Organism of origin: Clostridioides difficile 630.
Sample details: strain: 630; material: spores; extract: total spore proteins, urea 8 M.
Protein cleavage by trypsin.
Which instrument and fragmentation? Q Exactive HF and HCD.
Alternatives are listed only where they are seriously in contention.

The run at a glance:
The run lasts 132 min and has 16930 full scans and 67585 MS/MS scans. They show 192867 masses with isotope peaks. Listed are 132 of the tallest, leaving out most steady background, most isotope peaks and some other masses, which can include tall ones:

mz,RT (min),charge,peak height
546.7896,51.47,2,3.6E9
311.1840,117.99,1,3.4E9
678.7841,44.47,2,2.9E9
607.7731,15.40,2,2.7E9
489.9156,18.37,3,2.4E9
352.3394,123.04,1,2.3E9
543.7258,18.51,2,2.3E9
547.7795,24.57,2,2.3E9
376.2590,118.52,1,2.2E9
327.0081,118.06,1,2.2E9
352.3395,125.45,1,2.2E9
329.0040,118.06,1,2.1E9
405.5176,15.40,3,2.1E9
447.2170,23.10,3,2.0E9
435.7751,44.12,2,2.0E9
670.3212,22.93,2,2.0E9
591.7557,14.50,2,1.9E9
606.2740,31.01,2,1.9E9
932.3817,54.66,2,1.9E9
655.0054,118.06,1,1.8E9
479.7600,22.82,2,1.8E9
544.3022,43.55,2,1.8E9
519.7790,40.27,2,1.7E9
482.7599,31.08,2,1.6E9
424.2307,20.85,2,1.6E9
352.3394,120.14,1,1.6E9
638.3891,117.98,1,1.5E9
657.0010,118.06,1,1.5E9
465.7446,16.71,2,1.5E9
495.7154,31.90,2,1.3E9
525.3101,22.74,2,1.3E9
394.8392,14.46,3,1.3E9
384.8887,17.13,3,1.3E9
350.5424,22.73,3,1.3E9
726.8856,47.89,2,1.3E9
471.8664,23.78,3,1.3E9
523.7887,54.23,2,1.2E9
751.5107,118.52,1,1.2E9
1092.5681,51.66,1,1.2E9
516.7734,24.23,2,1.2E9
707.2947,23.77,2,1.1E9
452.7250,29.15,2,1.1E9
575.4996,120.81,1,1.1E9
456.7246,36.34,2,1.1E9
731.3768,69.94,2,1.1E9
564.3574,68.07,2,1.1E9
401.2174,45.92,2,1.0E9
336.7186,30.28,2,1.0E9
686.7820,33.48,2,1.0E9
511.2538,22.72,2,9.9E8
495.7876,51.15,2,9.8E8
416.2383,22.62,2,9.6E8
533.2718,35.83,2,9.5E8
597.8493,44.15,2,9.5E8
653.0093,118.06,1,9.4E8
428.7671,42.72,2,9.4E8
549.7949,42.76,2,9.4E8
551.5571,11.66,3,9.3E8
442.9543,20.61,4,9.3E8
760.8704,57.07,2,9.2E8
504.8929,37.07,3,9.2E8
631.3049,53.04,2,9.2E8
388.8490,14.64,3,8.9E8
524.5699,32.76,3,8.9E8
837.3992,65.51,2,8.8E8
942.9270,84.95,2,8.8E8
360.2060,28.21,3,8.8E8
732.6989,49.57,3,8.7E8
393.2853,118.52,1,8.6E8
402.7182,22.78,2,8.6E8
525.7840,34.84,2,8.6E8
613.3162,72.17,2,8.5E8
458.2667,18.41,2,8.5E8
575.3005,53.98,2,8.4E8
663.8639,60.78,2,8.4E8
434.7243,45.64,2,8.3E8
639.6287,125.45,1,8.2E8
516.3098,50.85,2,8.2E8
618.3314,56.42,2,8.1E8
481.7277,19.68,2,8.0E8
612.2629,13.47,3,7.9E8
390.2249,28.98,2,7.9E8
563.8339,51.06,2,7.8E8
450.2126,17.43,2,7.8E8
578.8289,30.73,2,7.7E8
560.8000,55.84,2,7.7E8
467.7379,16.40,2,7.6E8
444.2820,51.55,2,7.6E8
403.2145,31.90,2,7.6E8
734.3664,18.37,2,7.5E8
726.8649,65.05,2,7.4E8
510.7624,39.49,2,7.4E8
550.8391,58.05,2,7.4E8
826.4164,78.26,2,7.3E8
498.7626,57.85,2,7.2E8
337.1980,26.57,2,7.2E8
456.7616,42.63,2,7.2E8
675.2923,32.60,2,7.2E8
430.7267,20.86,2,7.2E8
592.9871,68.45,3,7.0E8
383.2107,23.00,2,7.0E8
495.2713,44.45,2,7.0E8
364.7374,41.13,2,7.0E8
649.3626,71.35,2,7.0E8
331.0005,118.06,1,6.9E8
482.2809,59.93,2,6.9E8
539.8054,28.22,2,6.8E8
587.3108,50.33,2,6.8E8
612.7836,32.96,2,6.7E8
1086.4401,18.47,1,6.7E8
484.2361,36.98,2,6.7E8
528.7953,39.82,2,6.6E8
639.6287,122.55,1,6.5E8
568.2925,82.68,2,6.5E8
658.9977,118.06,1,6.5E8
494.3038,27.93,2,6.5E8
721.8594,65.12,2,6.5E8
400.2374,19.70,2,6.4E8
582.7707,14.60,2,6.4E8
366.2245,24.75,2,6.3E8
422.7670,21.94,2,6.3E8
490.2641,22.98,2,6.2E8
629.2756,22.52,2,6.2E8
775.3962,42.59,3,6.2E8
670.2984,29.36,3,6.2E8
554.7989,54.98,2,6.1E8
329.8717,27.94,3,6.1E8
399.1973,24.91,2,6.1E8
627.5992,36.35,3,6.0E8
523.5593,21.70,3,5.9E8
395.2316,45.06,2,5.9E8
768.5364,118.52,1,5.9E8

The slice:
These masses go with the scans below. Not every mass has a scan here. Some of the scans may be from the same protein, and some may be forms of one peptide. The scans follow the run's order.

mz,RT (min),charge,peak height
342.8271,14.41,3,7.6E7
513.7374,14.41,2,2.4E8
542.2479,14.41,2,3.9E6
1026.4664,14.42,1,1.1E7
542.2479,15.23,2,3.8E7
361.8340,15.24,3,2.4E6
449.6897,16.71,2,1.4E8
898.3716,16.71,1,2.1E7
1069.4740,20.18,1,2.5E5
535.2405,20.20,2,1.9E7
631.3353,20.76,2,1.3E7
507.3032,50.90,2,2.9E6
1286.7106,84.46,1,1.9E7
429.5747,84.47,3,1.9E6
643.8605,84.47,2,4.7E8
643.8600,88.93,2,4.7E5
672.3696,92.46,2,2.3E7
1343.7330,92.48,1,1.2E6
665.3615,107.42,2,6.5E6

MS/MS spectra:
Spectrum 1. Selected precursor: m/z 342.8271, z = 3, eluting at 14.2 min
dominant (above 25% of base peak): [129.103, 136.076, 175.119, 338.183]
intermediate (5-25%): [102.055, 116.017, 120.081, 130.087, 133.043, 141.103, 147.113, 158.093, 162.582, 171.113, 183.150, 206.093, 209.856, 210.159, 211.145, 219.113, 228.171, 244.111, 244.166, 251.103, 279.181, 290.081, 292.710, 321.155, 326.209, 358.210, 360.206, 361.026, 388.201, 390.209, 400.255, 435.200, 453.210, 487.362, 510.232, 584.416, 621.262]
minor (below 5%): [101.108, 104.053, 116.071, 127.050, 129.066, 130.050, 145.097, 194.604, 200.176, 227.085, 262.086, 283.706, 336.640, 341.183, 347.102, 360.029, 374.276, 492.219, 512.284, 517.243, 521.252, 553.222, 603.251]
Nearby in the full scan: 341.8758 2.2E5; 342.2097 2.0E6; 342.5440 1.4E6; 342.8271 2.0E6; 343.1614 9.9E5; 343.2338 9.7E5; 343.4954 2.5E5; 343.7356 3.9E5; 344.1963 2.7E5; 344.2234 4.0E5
Top candidate: KVC[Carbamidomethyl]EGDYR
Estimated confidence: high, 99%
Source protein: D-2-hydroxyacid dehydrogenase (NAD(+)) (ldhA, Q5U922)
Peak assignments: 175.119 = y1 | 338.183 = y2 | 453.210 = y3 | 510.232 = y4 | 228.171 = b2 | 388.201 = b3 | 194.604 = b3++ | 517.243 = b4 | 158.093 = y1-NH3 | 321.155 = y2-NH3 | 435.200 = y3-H2O | 492.219 = y4-H2O | 621.262 = y5-H2O | 210.159 = b2-H2O | 211.145 = b2-NH3 | 336.640 = b6-NH3++ | 101.108 = a1 | 200.176 = a2 | 360.206 = a3 | 262.086 = int C[Carbamidomethyl]E-CO | 290.081 = int C[Carbamidomethyl]E | 347.102 = int C[Carbamidomethyl]EG | 102.055 = immonium E | 133.043 = immonium C(cam) | 136.076 = immonium Y

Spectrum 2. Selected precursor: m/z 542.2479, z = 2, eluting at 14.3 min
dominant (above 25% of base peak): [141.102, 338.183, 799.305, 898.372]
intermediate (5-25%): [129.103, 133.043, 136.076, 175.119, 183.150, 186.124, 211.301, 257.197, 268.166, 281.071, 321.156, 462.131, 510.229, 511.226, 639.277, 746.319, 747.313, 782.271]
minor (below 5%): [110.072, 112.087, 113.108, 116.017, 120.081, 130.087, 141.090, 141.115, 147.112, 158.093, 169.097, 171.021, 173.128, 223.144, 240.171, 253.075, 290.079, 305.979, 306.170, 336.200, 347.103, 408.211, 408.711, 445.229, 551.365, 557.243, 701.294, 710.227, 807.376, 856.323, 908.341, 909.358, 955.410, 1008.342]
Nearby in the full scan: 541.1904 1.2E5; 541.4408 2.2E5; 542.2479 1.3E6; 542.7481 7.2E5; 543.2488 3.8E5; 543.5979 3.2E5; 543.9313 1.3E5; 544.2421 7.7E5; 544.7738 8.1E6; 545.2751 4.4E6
Relative to scan 1, the neutral mass is about 57.02 Da heavier. Recurring here: scan 1's y1, y2 and y4. Shifted by that mass: scan 1's b3 to 445.229.
Top candidate: [Carbamidomethyl]-KVC[Carbamidomethyl]EGDYR
Estimated confidence: low, 55%
Other candidates: K[Carbamidomethyl]VC[Carbamidomethyl]EGDYR - very low, 30%
The doubt is over which residue is modified.
Source protein: D-2-hydroxyacid dehydrogenase (NAD(+)) (ldhA, Q5U922)
Peak assignments, taking the likeliest candidate: 175.119 = y1 | 338.183 = y2 | 510.229 = y4 | 639.277 = y5 | 799.305 = y6 | 898.372 = y7 | 186.124 = b1 | 445.229 = b3 | 746.319 = b6 | 158.093 = y1-NH3 | 321.156 = y2-NH3 | 782.271 = y6-NH3 | 268.166 = b2-NH3 | 557.243 = b4-NH3 | 257.197 = a2 | 290.079 = int C[Carbamidomethyl]E | 347.103 = int C[Carbamidomethyl]EG | 462.131 = int C[Carbamidomethyl]EGD | 112.087 = immonium R-NH3 | 133.043 = immonium C(cam) | 136.076 = immonium Y

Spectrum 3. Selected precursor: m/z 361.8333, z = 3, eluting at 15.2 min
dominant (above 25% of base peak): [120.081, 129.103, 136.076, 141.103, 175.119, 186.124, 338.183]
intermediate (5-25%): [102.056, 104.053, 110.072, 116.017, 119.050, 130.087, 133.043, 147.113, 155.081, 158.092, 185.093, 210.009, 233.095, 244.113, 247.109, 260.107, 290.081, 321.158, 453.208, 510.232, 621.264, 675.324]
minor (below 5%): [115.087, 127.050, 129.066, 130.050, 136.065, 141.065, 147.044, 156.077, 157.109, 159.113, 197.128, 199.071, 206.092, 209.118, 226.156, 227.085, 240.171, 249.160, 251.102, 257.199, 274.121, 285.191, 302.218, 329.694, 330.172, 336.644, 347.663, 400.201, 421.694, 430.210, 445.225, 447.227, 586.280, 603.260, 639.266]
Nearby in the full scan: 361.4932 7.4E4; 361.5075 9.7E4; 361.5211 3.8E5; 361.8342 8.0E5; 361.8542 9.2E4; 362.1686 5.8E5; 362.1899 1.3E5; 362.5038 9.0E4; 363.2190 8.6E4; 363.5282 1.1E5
Top candidate: K[Carbamidomethyl]VC[Carbamidomethyl]EGDYR
Estimated confidence: low, 45%
Other candidates: [Carbamidomethyl]-KVC[Carbamidomethyl]EGDYR - very low, 35%
The doubt is over which residue is modified.
Source protein: D-2-hydroxyacid dehydrogenase (NAD(+)) (ldhA, Q5U922), if the peptide is right
Peak assignments, taking the likeliest candidate: 175.119 = y1 | 338.183 = y2 | 453.208 = y3 | 510.232 = y4 | 639.266 = y5 | 285.191 = b2 | 445.225 = b3 | 157.109 = y1-H2O | 158.092 = y1-NH3 | 321.158 = y2-NH3 | 247.109 = y4-NH3++ | 621.264 = y5-H2O | 257.199 = a2 | 260.107 = int VC[Carbamidomethyl] | 290.081 = int C[Carbamidomethyl]E | 102.056 = immonium E | 133.043 = immonium C(cam) | 136.076 = immonium Y

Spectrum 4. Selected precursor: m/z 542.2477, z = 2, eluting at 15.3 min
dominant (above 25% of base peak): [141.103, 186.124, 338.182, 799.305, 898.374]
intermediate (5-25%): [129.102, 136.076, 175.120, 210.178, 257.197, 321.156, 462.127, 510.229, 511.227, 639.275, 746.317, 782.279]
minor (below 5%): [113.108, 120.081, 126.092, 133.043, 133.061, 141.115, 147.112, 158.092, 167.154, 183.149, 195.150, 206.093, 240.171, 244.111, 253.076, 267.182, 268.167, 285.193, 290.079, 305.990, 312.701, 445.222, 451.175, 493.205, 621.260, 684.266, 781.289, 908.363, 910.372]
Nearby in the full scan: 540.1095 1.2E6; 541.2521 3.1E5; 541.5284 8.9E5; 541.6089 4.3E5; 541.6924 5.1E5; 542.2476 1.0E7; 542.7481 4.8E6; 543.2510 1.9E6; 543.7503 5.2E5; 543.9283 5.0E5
Relative to scan 1, this peptide measures about 57.02 Da heavier. Recurring here: that scan's y1, y2 and y4. Shifted by that mass: that scan's b2 to 285.193, b3 to 445.222.
Top candidate: [Carbamidomethyl]-KVC[Carbamidomethyl]EGDYR
Estimated confidence: low, 60%
Other candidates: K[Carbamidomethyl]VC[Carbamidomethyl]EGDYR - very low, 30%
The doubt is over which residue is modified.
Source protein: D-2-hydroxyacid dehydrogenase (NAD(+)) (ldhA, Q5U922)
Peak assignments, taking the likeliest candidate: 175.120 = y1 | 338.182 = y2 | 510.229 = y4 | 639.275 = y5 | 799.305 = y6 | 898.374 = y7 | 186.124 = b1 | 285.193 = b2 | 445.222 = b3 | 746.317 = b6 | 158.092 = y1-NH3 | 321.156 = y2-NH3 | 493.205 = y4-NH3 | 621.260 = y5-H2O | 781.289 = y6-H2O | 782.279 = y6-NH3 | 267.182 = b2-H2O | 268.167 = b2-NH3 | 257.197 = a2 | 290.079 = int C[Carbamidomethyl]E | 462.127 = int C[Carbamidomethyl]EGD | 133.043 = immonium C(cam) | 136.076 = immonium Y

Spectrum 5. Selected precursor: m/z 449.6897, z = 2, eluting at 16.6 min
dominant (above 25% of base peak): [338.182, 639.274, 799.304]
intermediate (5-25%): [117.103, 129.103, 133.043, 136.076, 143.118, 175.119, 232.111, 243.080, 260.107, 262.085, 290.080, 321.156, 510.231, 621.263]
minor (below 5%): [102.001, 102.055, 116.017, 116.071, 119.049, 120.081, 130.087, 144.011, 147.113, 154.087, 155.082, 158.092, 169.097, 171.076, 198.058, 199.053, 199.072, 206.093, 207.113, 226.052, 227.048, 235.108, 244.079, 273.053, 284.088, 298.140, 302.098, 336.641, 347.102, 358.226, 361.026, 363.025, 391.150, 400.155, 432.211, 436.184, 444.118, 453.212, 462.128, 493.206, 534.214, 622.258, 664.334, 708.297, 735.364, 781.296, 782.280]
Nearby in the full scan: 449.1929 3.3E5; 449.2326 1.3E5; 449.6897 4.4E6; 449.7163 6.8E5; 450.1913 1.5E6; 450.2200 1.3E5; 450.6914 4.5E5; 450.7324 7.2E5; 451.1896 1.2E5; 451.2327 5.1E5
Compared with scan 1, this peptide measures about 128.09 Da lighter. Recurring here: scan 1's y1, y2, y3 and y4. Shifted by that mass: that scan's b3 to 260.107 (b2 here).
Top candidate: VC[Carbamidomethyl]EGDYR
Estimated confidence: high, 99%
Source protein: D-2-hydroxyacid dehydrogenase (NAD(+)) (ldhA, Q5U922)
Peak assignments: 175.119 = y1 | 338.182 = y2 | 453.212 = y3 | 510.231 = y4 | 639.274 = y5 | 799.304 = y6 | 400.155 = y6++ | 260.107 = b2 | 158.092 = y1-NH3 | 321.156 = y2-NH3 | 436.184 = y3-NH3 | 493.206 = y4-NH3 | 621.263 = y5-H2O | 781.296 = y6-H2O | 782.280 = y6-NH3 | 391.150 = y6-H2O++ | 232.111 = a2 | 262.085 = int C[Carbamidomethyl]E-CO | 284.088 = int EGD-H2O | 290.080 = int C[Carbamidomethyl]E | 302.098 = int EGD | 347.102 = int C[Carbamidomethyl]EG | 462.128 = int C[Carbamidomethyl]EGD | 102.055 = immonium E | 133.043 = immonium C(cam) | 136.076 = immonium Y

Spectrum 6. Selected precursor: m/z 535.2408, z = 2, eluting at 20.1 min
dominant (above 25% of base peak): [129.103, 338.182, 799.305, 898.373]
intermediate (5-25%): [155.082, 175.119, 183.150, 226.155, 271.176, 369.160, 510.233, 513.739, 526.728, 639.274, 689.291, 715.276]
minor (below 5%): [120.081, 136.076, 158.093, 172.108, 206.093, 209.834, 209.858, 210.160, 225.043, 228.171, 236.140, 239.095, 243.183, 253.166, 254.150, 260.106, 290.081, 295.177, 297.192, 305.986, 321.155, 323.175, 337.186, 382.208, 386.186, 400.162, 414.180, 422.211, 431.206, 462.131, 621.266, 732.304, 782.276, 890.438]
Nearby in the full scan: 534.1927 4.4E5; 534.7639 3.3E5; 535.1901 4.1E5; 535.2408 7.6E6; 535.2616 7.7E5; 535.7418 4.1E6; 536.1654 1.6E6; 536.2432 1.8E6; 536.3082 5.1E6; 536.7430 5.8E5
Against scan 1, this peptide measures about 43.01 Da heavier. Recurring here: scan 1's y1, y2 and y4. Moved by the same mass: that scan's b2 to 271.176, b3 to 431.206.
Top candidate: [Carbamyl]-KVC[Carbamidomethyl]EGDYR
Estimated confidence: fairly high, 90%
Source protein: D-2-hydroxyacid dehydrogenase (NAD(+)) (ldhA, Q5U922)
Peak assignments: 175.119 = y1 | 338.182 = y2 | 510.233 = y4 | 639.274 = y5 | 799.305 = y6 | 898.373 = y7 | 172.108 = b1 | 271.176 = b2 | 431.206 = b3 | 732.304 = b6 | 158.093 = y1-NH3 | 321.155 = y2-NH3 | 621.266 = y5-H2O | 782.276 = y6-NH3 | 253.166 = b2-H2O | 254.150 = b2-NH3 | 414.180 = b3-NH3 | 715.276 = b6-NH3 | 243.183 = a2 | 526.728 = prec-NH3++ | 260.106 = int VC[Carbamidomethyl] | 290.081 = int C[Carbamidomethyl]E | 462.131 = int C[Carbamidomethyl]EGD | 136.076 = immonium Y

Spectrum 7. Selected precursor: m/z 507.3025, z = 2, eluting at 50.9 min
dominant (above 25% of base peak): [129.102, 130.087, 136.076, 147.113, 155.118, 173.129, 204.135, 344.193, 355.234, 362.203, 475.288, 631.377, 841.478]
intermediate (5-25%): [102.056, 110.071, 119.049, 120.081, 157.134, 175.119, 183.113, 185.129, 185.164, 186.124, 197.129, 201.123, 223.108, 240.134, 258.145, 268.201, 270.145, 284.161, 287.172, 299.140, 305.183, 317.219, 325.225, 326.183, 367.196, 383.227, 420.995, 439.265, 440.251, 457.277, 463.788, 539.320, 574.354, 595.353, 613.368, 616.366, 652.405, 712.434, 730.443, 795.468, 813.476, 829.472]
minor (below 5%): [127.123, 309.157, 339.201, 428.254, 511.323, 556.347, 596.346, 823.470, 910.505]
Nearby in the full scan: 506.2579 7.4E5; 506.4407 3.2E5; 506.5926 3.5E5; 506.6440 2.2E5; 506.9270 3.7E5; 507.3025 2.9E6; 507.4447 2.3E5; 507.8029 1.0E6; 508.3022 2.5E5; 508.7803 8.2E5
Top candidate: SIT[Dehydrated]VGVIGTGK
Estimated confidence: fairly high, 85%
Source protein: D-2-hydroxyacid dehydrogenase (NAD(+)) (ldhA, Q5U922)
Peak assignments: 147.113 = y1 | 204.135 = y2 | 305.183 = y3 | 362.203 = y4 | 475.288 = y5 | 574.354 = y6 | 631.377 = y7 | 730.443 = y8 | 813.476 = y9 | 463.788 = y10++ | 201.123 = b2 | 284.161 = b3 | 383.227 = b4 | 440.251 = b5 | 539.320 = b6 | 652.405 = b7 | 129.102 = y1-H2O | 130.087 = y1-NH3 | 186.124 = y2-H2O | 287.172 = y3-H2O | 344.193 = y4-H2O | 457.277 = y5-H2O | 556.347 = y6-H2O | 613.368 = y7-H2O | 712.434 = y8-H2O | 795.468 = y9-H2O | 183.113 = b2-H2O | 173.129 = a2 | 355.234 = a4 | 511.323 = a6 | 197.129 = int IT[Dehydrated] | 240.134 = int T[Dehydrated]VG | 339.201 = int T[Dehydrated]VGV

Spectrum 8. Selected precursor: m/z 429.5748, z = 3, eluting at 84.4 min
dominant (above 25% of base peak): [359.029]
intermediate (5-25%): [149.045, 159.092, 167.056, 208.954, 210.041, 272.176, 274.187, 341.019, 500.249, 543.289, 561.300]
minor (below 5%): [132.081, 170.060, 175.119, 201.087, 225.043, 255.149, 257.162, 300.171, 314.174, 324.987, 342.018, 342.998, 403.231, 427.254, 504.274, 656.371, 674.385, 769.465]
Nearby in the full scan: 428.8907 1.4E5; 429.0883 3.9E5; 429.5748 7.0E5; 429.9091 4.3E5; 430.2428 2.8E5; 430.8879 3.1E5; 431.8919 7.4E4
Top candidate: WIAELLGTEVR
Estimated confidence: high, 99%
Source protein: D-2-hydroxyacid dehydrogenase (NAD(+)) (ldhA, Q5U922)
Peak assignments: 175.119 = y1 | 274.187 = y2 | 403.231 = y3 | 504.274 = y4 | 561.300 = y5 | 674.385 = y6 | 300.171 = b2 | 500.249 = b4 | 257.162 = y2-NH3 | 543.289 = y5-H2O | 656.371 = y6-H2O | 272.176 = a2 | 314.174 = int IAE | 427.254 = int IAEL | 159.092 = immonium W

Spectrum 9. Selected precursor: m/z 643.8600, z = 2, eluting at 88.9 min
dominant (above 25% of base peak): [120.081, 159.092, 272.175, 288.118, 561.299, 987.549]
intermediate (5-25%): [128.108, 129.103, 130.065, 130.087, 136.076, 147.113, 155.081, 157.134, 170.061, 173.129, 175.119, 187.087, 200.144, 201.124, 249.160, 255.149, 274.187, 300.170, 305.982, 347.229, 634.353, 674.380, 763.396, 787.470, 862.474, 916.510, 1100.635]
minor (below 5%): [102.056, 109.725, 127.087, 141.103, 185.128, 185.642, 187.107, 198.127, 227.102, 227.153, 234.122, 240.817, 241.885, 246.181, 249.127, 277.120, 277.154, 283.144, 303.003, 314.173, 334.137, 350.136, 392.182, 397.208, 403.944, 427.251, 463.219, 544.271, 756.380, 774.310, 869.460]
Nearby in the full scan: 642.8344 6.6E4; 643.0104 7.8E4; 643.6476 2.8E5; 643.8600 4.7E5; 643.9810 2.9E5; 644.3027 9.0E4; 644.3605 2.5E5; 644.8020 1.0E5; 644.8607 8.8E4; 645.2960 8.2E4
The same neutral mass as scan 8, in a different charge state, but 5 min later. The peaks in common include scan 8's b2, y1, y2, y5 and y6.
Top candidate: WIAELLGTEVR
Estimated confidence: high, 99%
Source protein: D-2-hydroxyacid dehydrogenase (NAD(+)) (ldhA, Q5U922)
Peak assignments: 175.119 = y1 | 274.187 = y2 | 561.299 = y5 | 674.380 = y6 | 787.470 = y7 | 916.510 = y8 | 987.549 = y9 | 1100.635 = y10 | 300.170 = b2 | 544.271 = y5-NH3 | 272.175 = a2 | 157.134 = int IA-CO | 185.128 = int IA | 288.118 = int GTE | 314.173 = int IAE | 102.056 = immonium E | 159.092 = immonium W

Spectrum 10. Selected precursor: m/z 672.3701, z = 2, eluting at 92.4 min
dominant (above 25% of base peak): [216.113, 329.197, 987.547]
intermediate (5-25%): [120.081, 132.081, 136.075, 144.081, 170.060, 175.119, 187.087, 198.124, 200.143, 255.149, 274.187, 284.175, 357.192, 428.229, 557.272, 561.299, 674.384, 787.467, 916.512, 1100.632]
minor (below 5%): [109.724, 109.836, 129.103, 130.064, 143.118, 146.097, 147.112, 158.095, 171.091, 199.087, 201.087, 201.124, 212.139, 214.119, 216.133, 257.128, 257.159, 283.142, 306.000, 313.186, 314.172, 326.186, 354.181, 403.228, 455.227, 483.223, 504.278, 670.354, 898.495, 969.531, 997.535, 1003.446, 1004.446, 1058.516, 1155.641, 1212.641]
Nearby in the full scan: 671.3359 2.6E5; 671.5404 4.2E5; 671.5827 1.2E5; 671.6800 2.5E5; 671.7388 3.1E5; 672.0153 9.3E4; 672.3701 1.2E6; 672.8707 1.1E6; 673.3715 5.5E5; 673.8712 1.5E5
Against scan 9, this peptide measures about 57.02 Da heavier. Shared peaks include scan 9's y1, y2, y5, y6, y7, y8, y9 and y10. Shifted by that mass: scan 9's b2 to 357.192.
Top candidate: [Carbamidomethyl]-WIAELLGTEVR
Estimated confidence: fairly high, 85%
Source protein: D-2-hydroxyacid dehydrogenase (NAD(+)) (ldhA, Q5U922)
Peak assignments: 175.119 = y1 | 274.187 = y2 | 403.228 = y3 | 504.278 = y4 | 561.299 = y5 | 674.384 = y6 | 787.467 = y7 | 916.512 = y8 | 987.547 = y9 | 1100.632 = y10 | 357.192 = b2 | 428.229 = b3 | 557.272 = b4 | 670.354 = b5 | 158.095 = y1-NH3 | 257.159 = y2-NH3 | 898.495 = y8-H2O | 969.531 = y9-H2O | 216.113 = a1 | 329.197 = a2 | 201.087 = int AE | 314.172 = int IAE

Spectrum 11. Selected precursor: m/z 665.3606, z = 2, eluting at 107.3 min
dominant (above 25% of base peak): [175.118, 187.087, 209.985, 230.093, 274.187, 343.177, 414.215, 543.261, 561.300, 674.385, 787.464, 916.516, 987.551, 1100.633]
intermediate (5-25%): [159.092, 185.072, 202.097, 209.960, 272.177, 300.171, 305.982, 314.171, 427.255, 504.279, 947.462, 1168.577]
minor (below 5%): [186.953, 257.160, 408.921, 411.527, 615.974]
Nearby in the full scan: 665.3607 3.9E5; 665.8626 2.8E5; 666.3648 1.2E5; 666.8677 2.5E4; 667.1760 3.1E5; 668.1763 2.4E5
Against scan 10, this peptide measures about 14.02 Da lighter. Recurring here: scan 10's y2, y4, y5, y6, y7, y8, y9 and y10. Shifted by that mass: scan 10's b2 to 343.177, b3 to 414.215, b4 to 543.261.
Top candidate: [Carbamyl]-WIAELLGTEVR
Estimated confidence: fairly high, 90%
Source protein: D-2-hydroxyacid dehydrogenase (NAD(+)) (ldhA, Q5U922)
Peak assignments: 175.118 = y1 | 274.187 = y2 | 504.279 = y4 | 561.300 = y5 | 674.385 = y6 | 787.464 = y7 | 916.516 = y8 | 987.551 = y9 | 1100.633 = y10 | 230.093 = b1 | 343.177 = b2 | 414.215 = b3 | 543.261 = b4 | 257.160 = y2-NH3 | 202.097 = a1 | 314.171 = int IAE | 427.255 = int IAEL | 159.092 = immonium W

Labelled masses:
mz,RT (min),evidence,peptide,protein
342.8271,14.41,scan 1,KVC[Carbamidomethyl]EGDYR,ldhA
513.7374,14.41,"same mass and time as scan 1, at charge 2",KVC[Carbamidomethyl]EGDYR,ldhA
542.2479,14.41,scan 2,[Carbamidomethyl]-KVC[Carbamidomethyl]EGDYR (site uncertain),ldhA
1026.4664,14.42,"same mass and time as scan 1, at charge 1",KVC[Carbamidomethyl]EGDYR,ldhA
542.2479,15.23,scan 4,[Carbamidomethyl]-KVC[Carbamidomethyl]EGDYR (site uncertain),ldhA
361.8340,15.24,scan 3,K[Carbamidomethyl]VC[Carbamidomethyl]EGDYR (only a guess),"ldhA, if the peptide is right"
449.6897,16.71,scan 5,VC[Carbamidomethyl]EGDYR,ldhA
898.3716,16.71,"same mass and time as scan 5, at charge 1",VC[Carbamidomethyl]EGDYR,ldhA
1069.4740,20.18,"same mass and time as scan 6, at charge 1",[Carbamyl]-KVC[Carbamidomethyl]EGDYR,ldhA
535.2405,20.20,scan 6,[Carbamyl]-KVC[Carbamidomethyl]EGDYR,ldhA
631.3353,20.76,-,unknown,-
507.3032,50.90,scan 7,SIT[Dehydrated]VGVIGTGK,ldhA
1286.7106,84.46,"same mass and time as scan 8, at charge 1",WIAELLGTEVR,ldhA
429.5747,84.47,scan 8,WIAELLGTEVR,ldhA
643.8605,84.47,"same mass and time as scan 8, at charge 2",WIAELLGTEVR,ldhA
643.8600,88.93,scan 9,WIAELLGTEVR,ldhA
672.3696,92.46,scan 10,[Carbamidomethyl]-WIAELLGTEVR,ldhA
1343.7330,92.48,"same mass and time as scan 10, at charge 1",[Carbamidomethyl]-WIAELLGTEVR,ldhA
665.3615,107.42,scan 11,[Carbamyl]-WIAELLGTEVR,ldhA

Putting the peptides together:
- Scans 1, 2, 4, 5, 6, 7, 8, 9, 10 and 11: 4 peptides of D-2-hydroxyacid dehydrogenase (NAD(+)) (ldhA, Q5U922). These scans cover residues 128-157 of its 332 residues. Scan 3 may belong here too.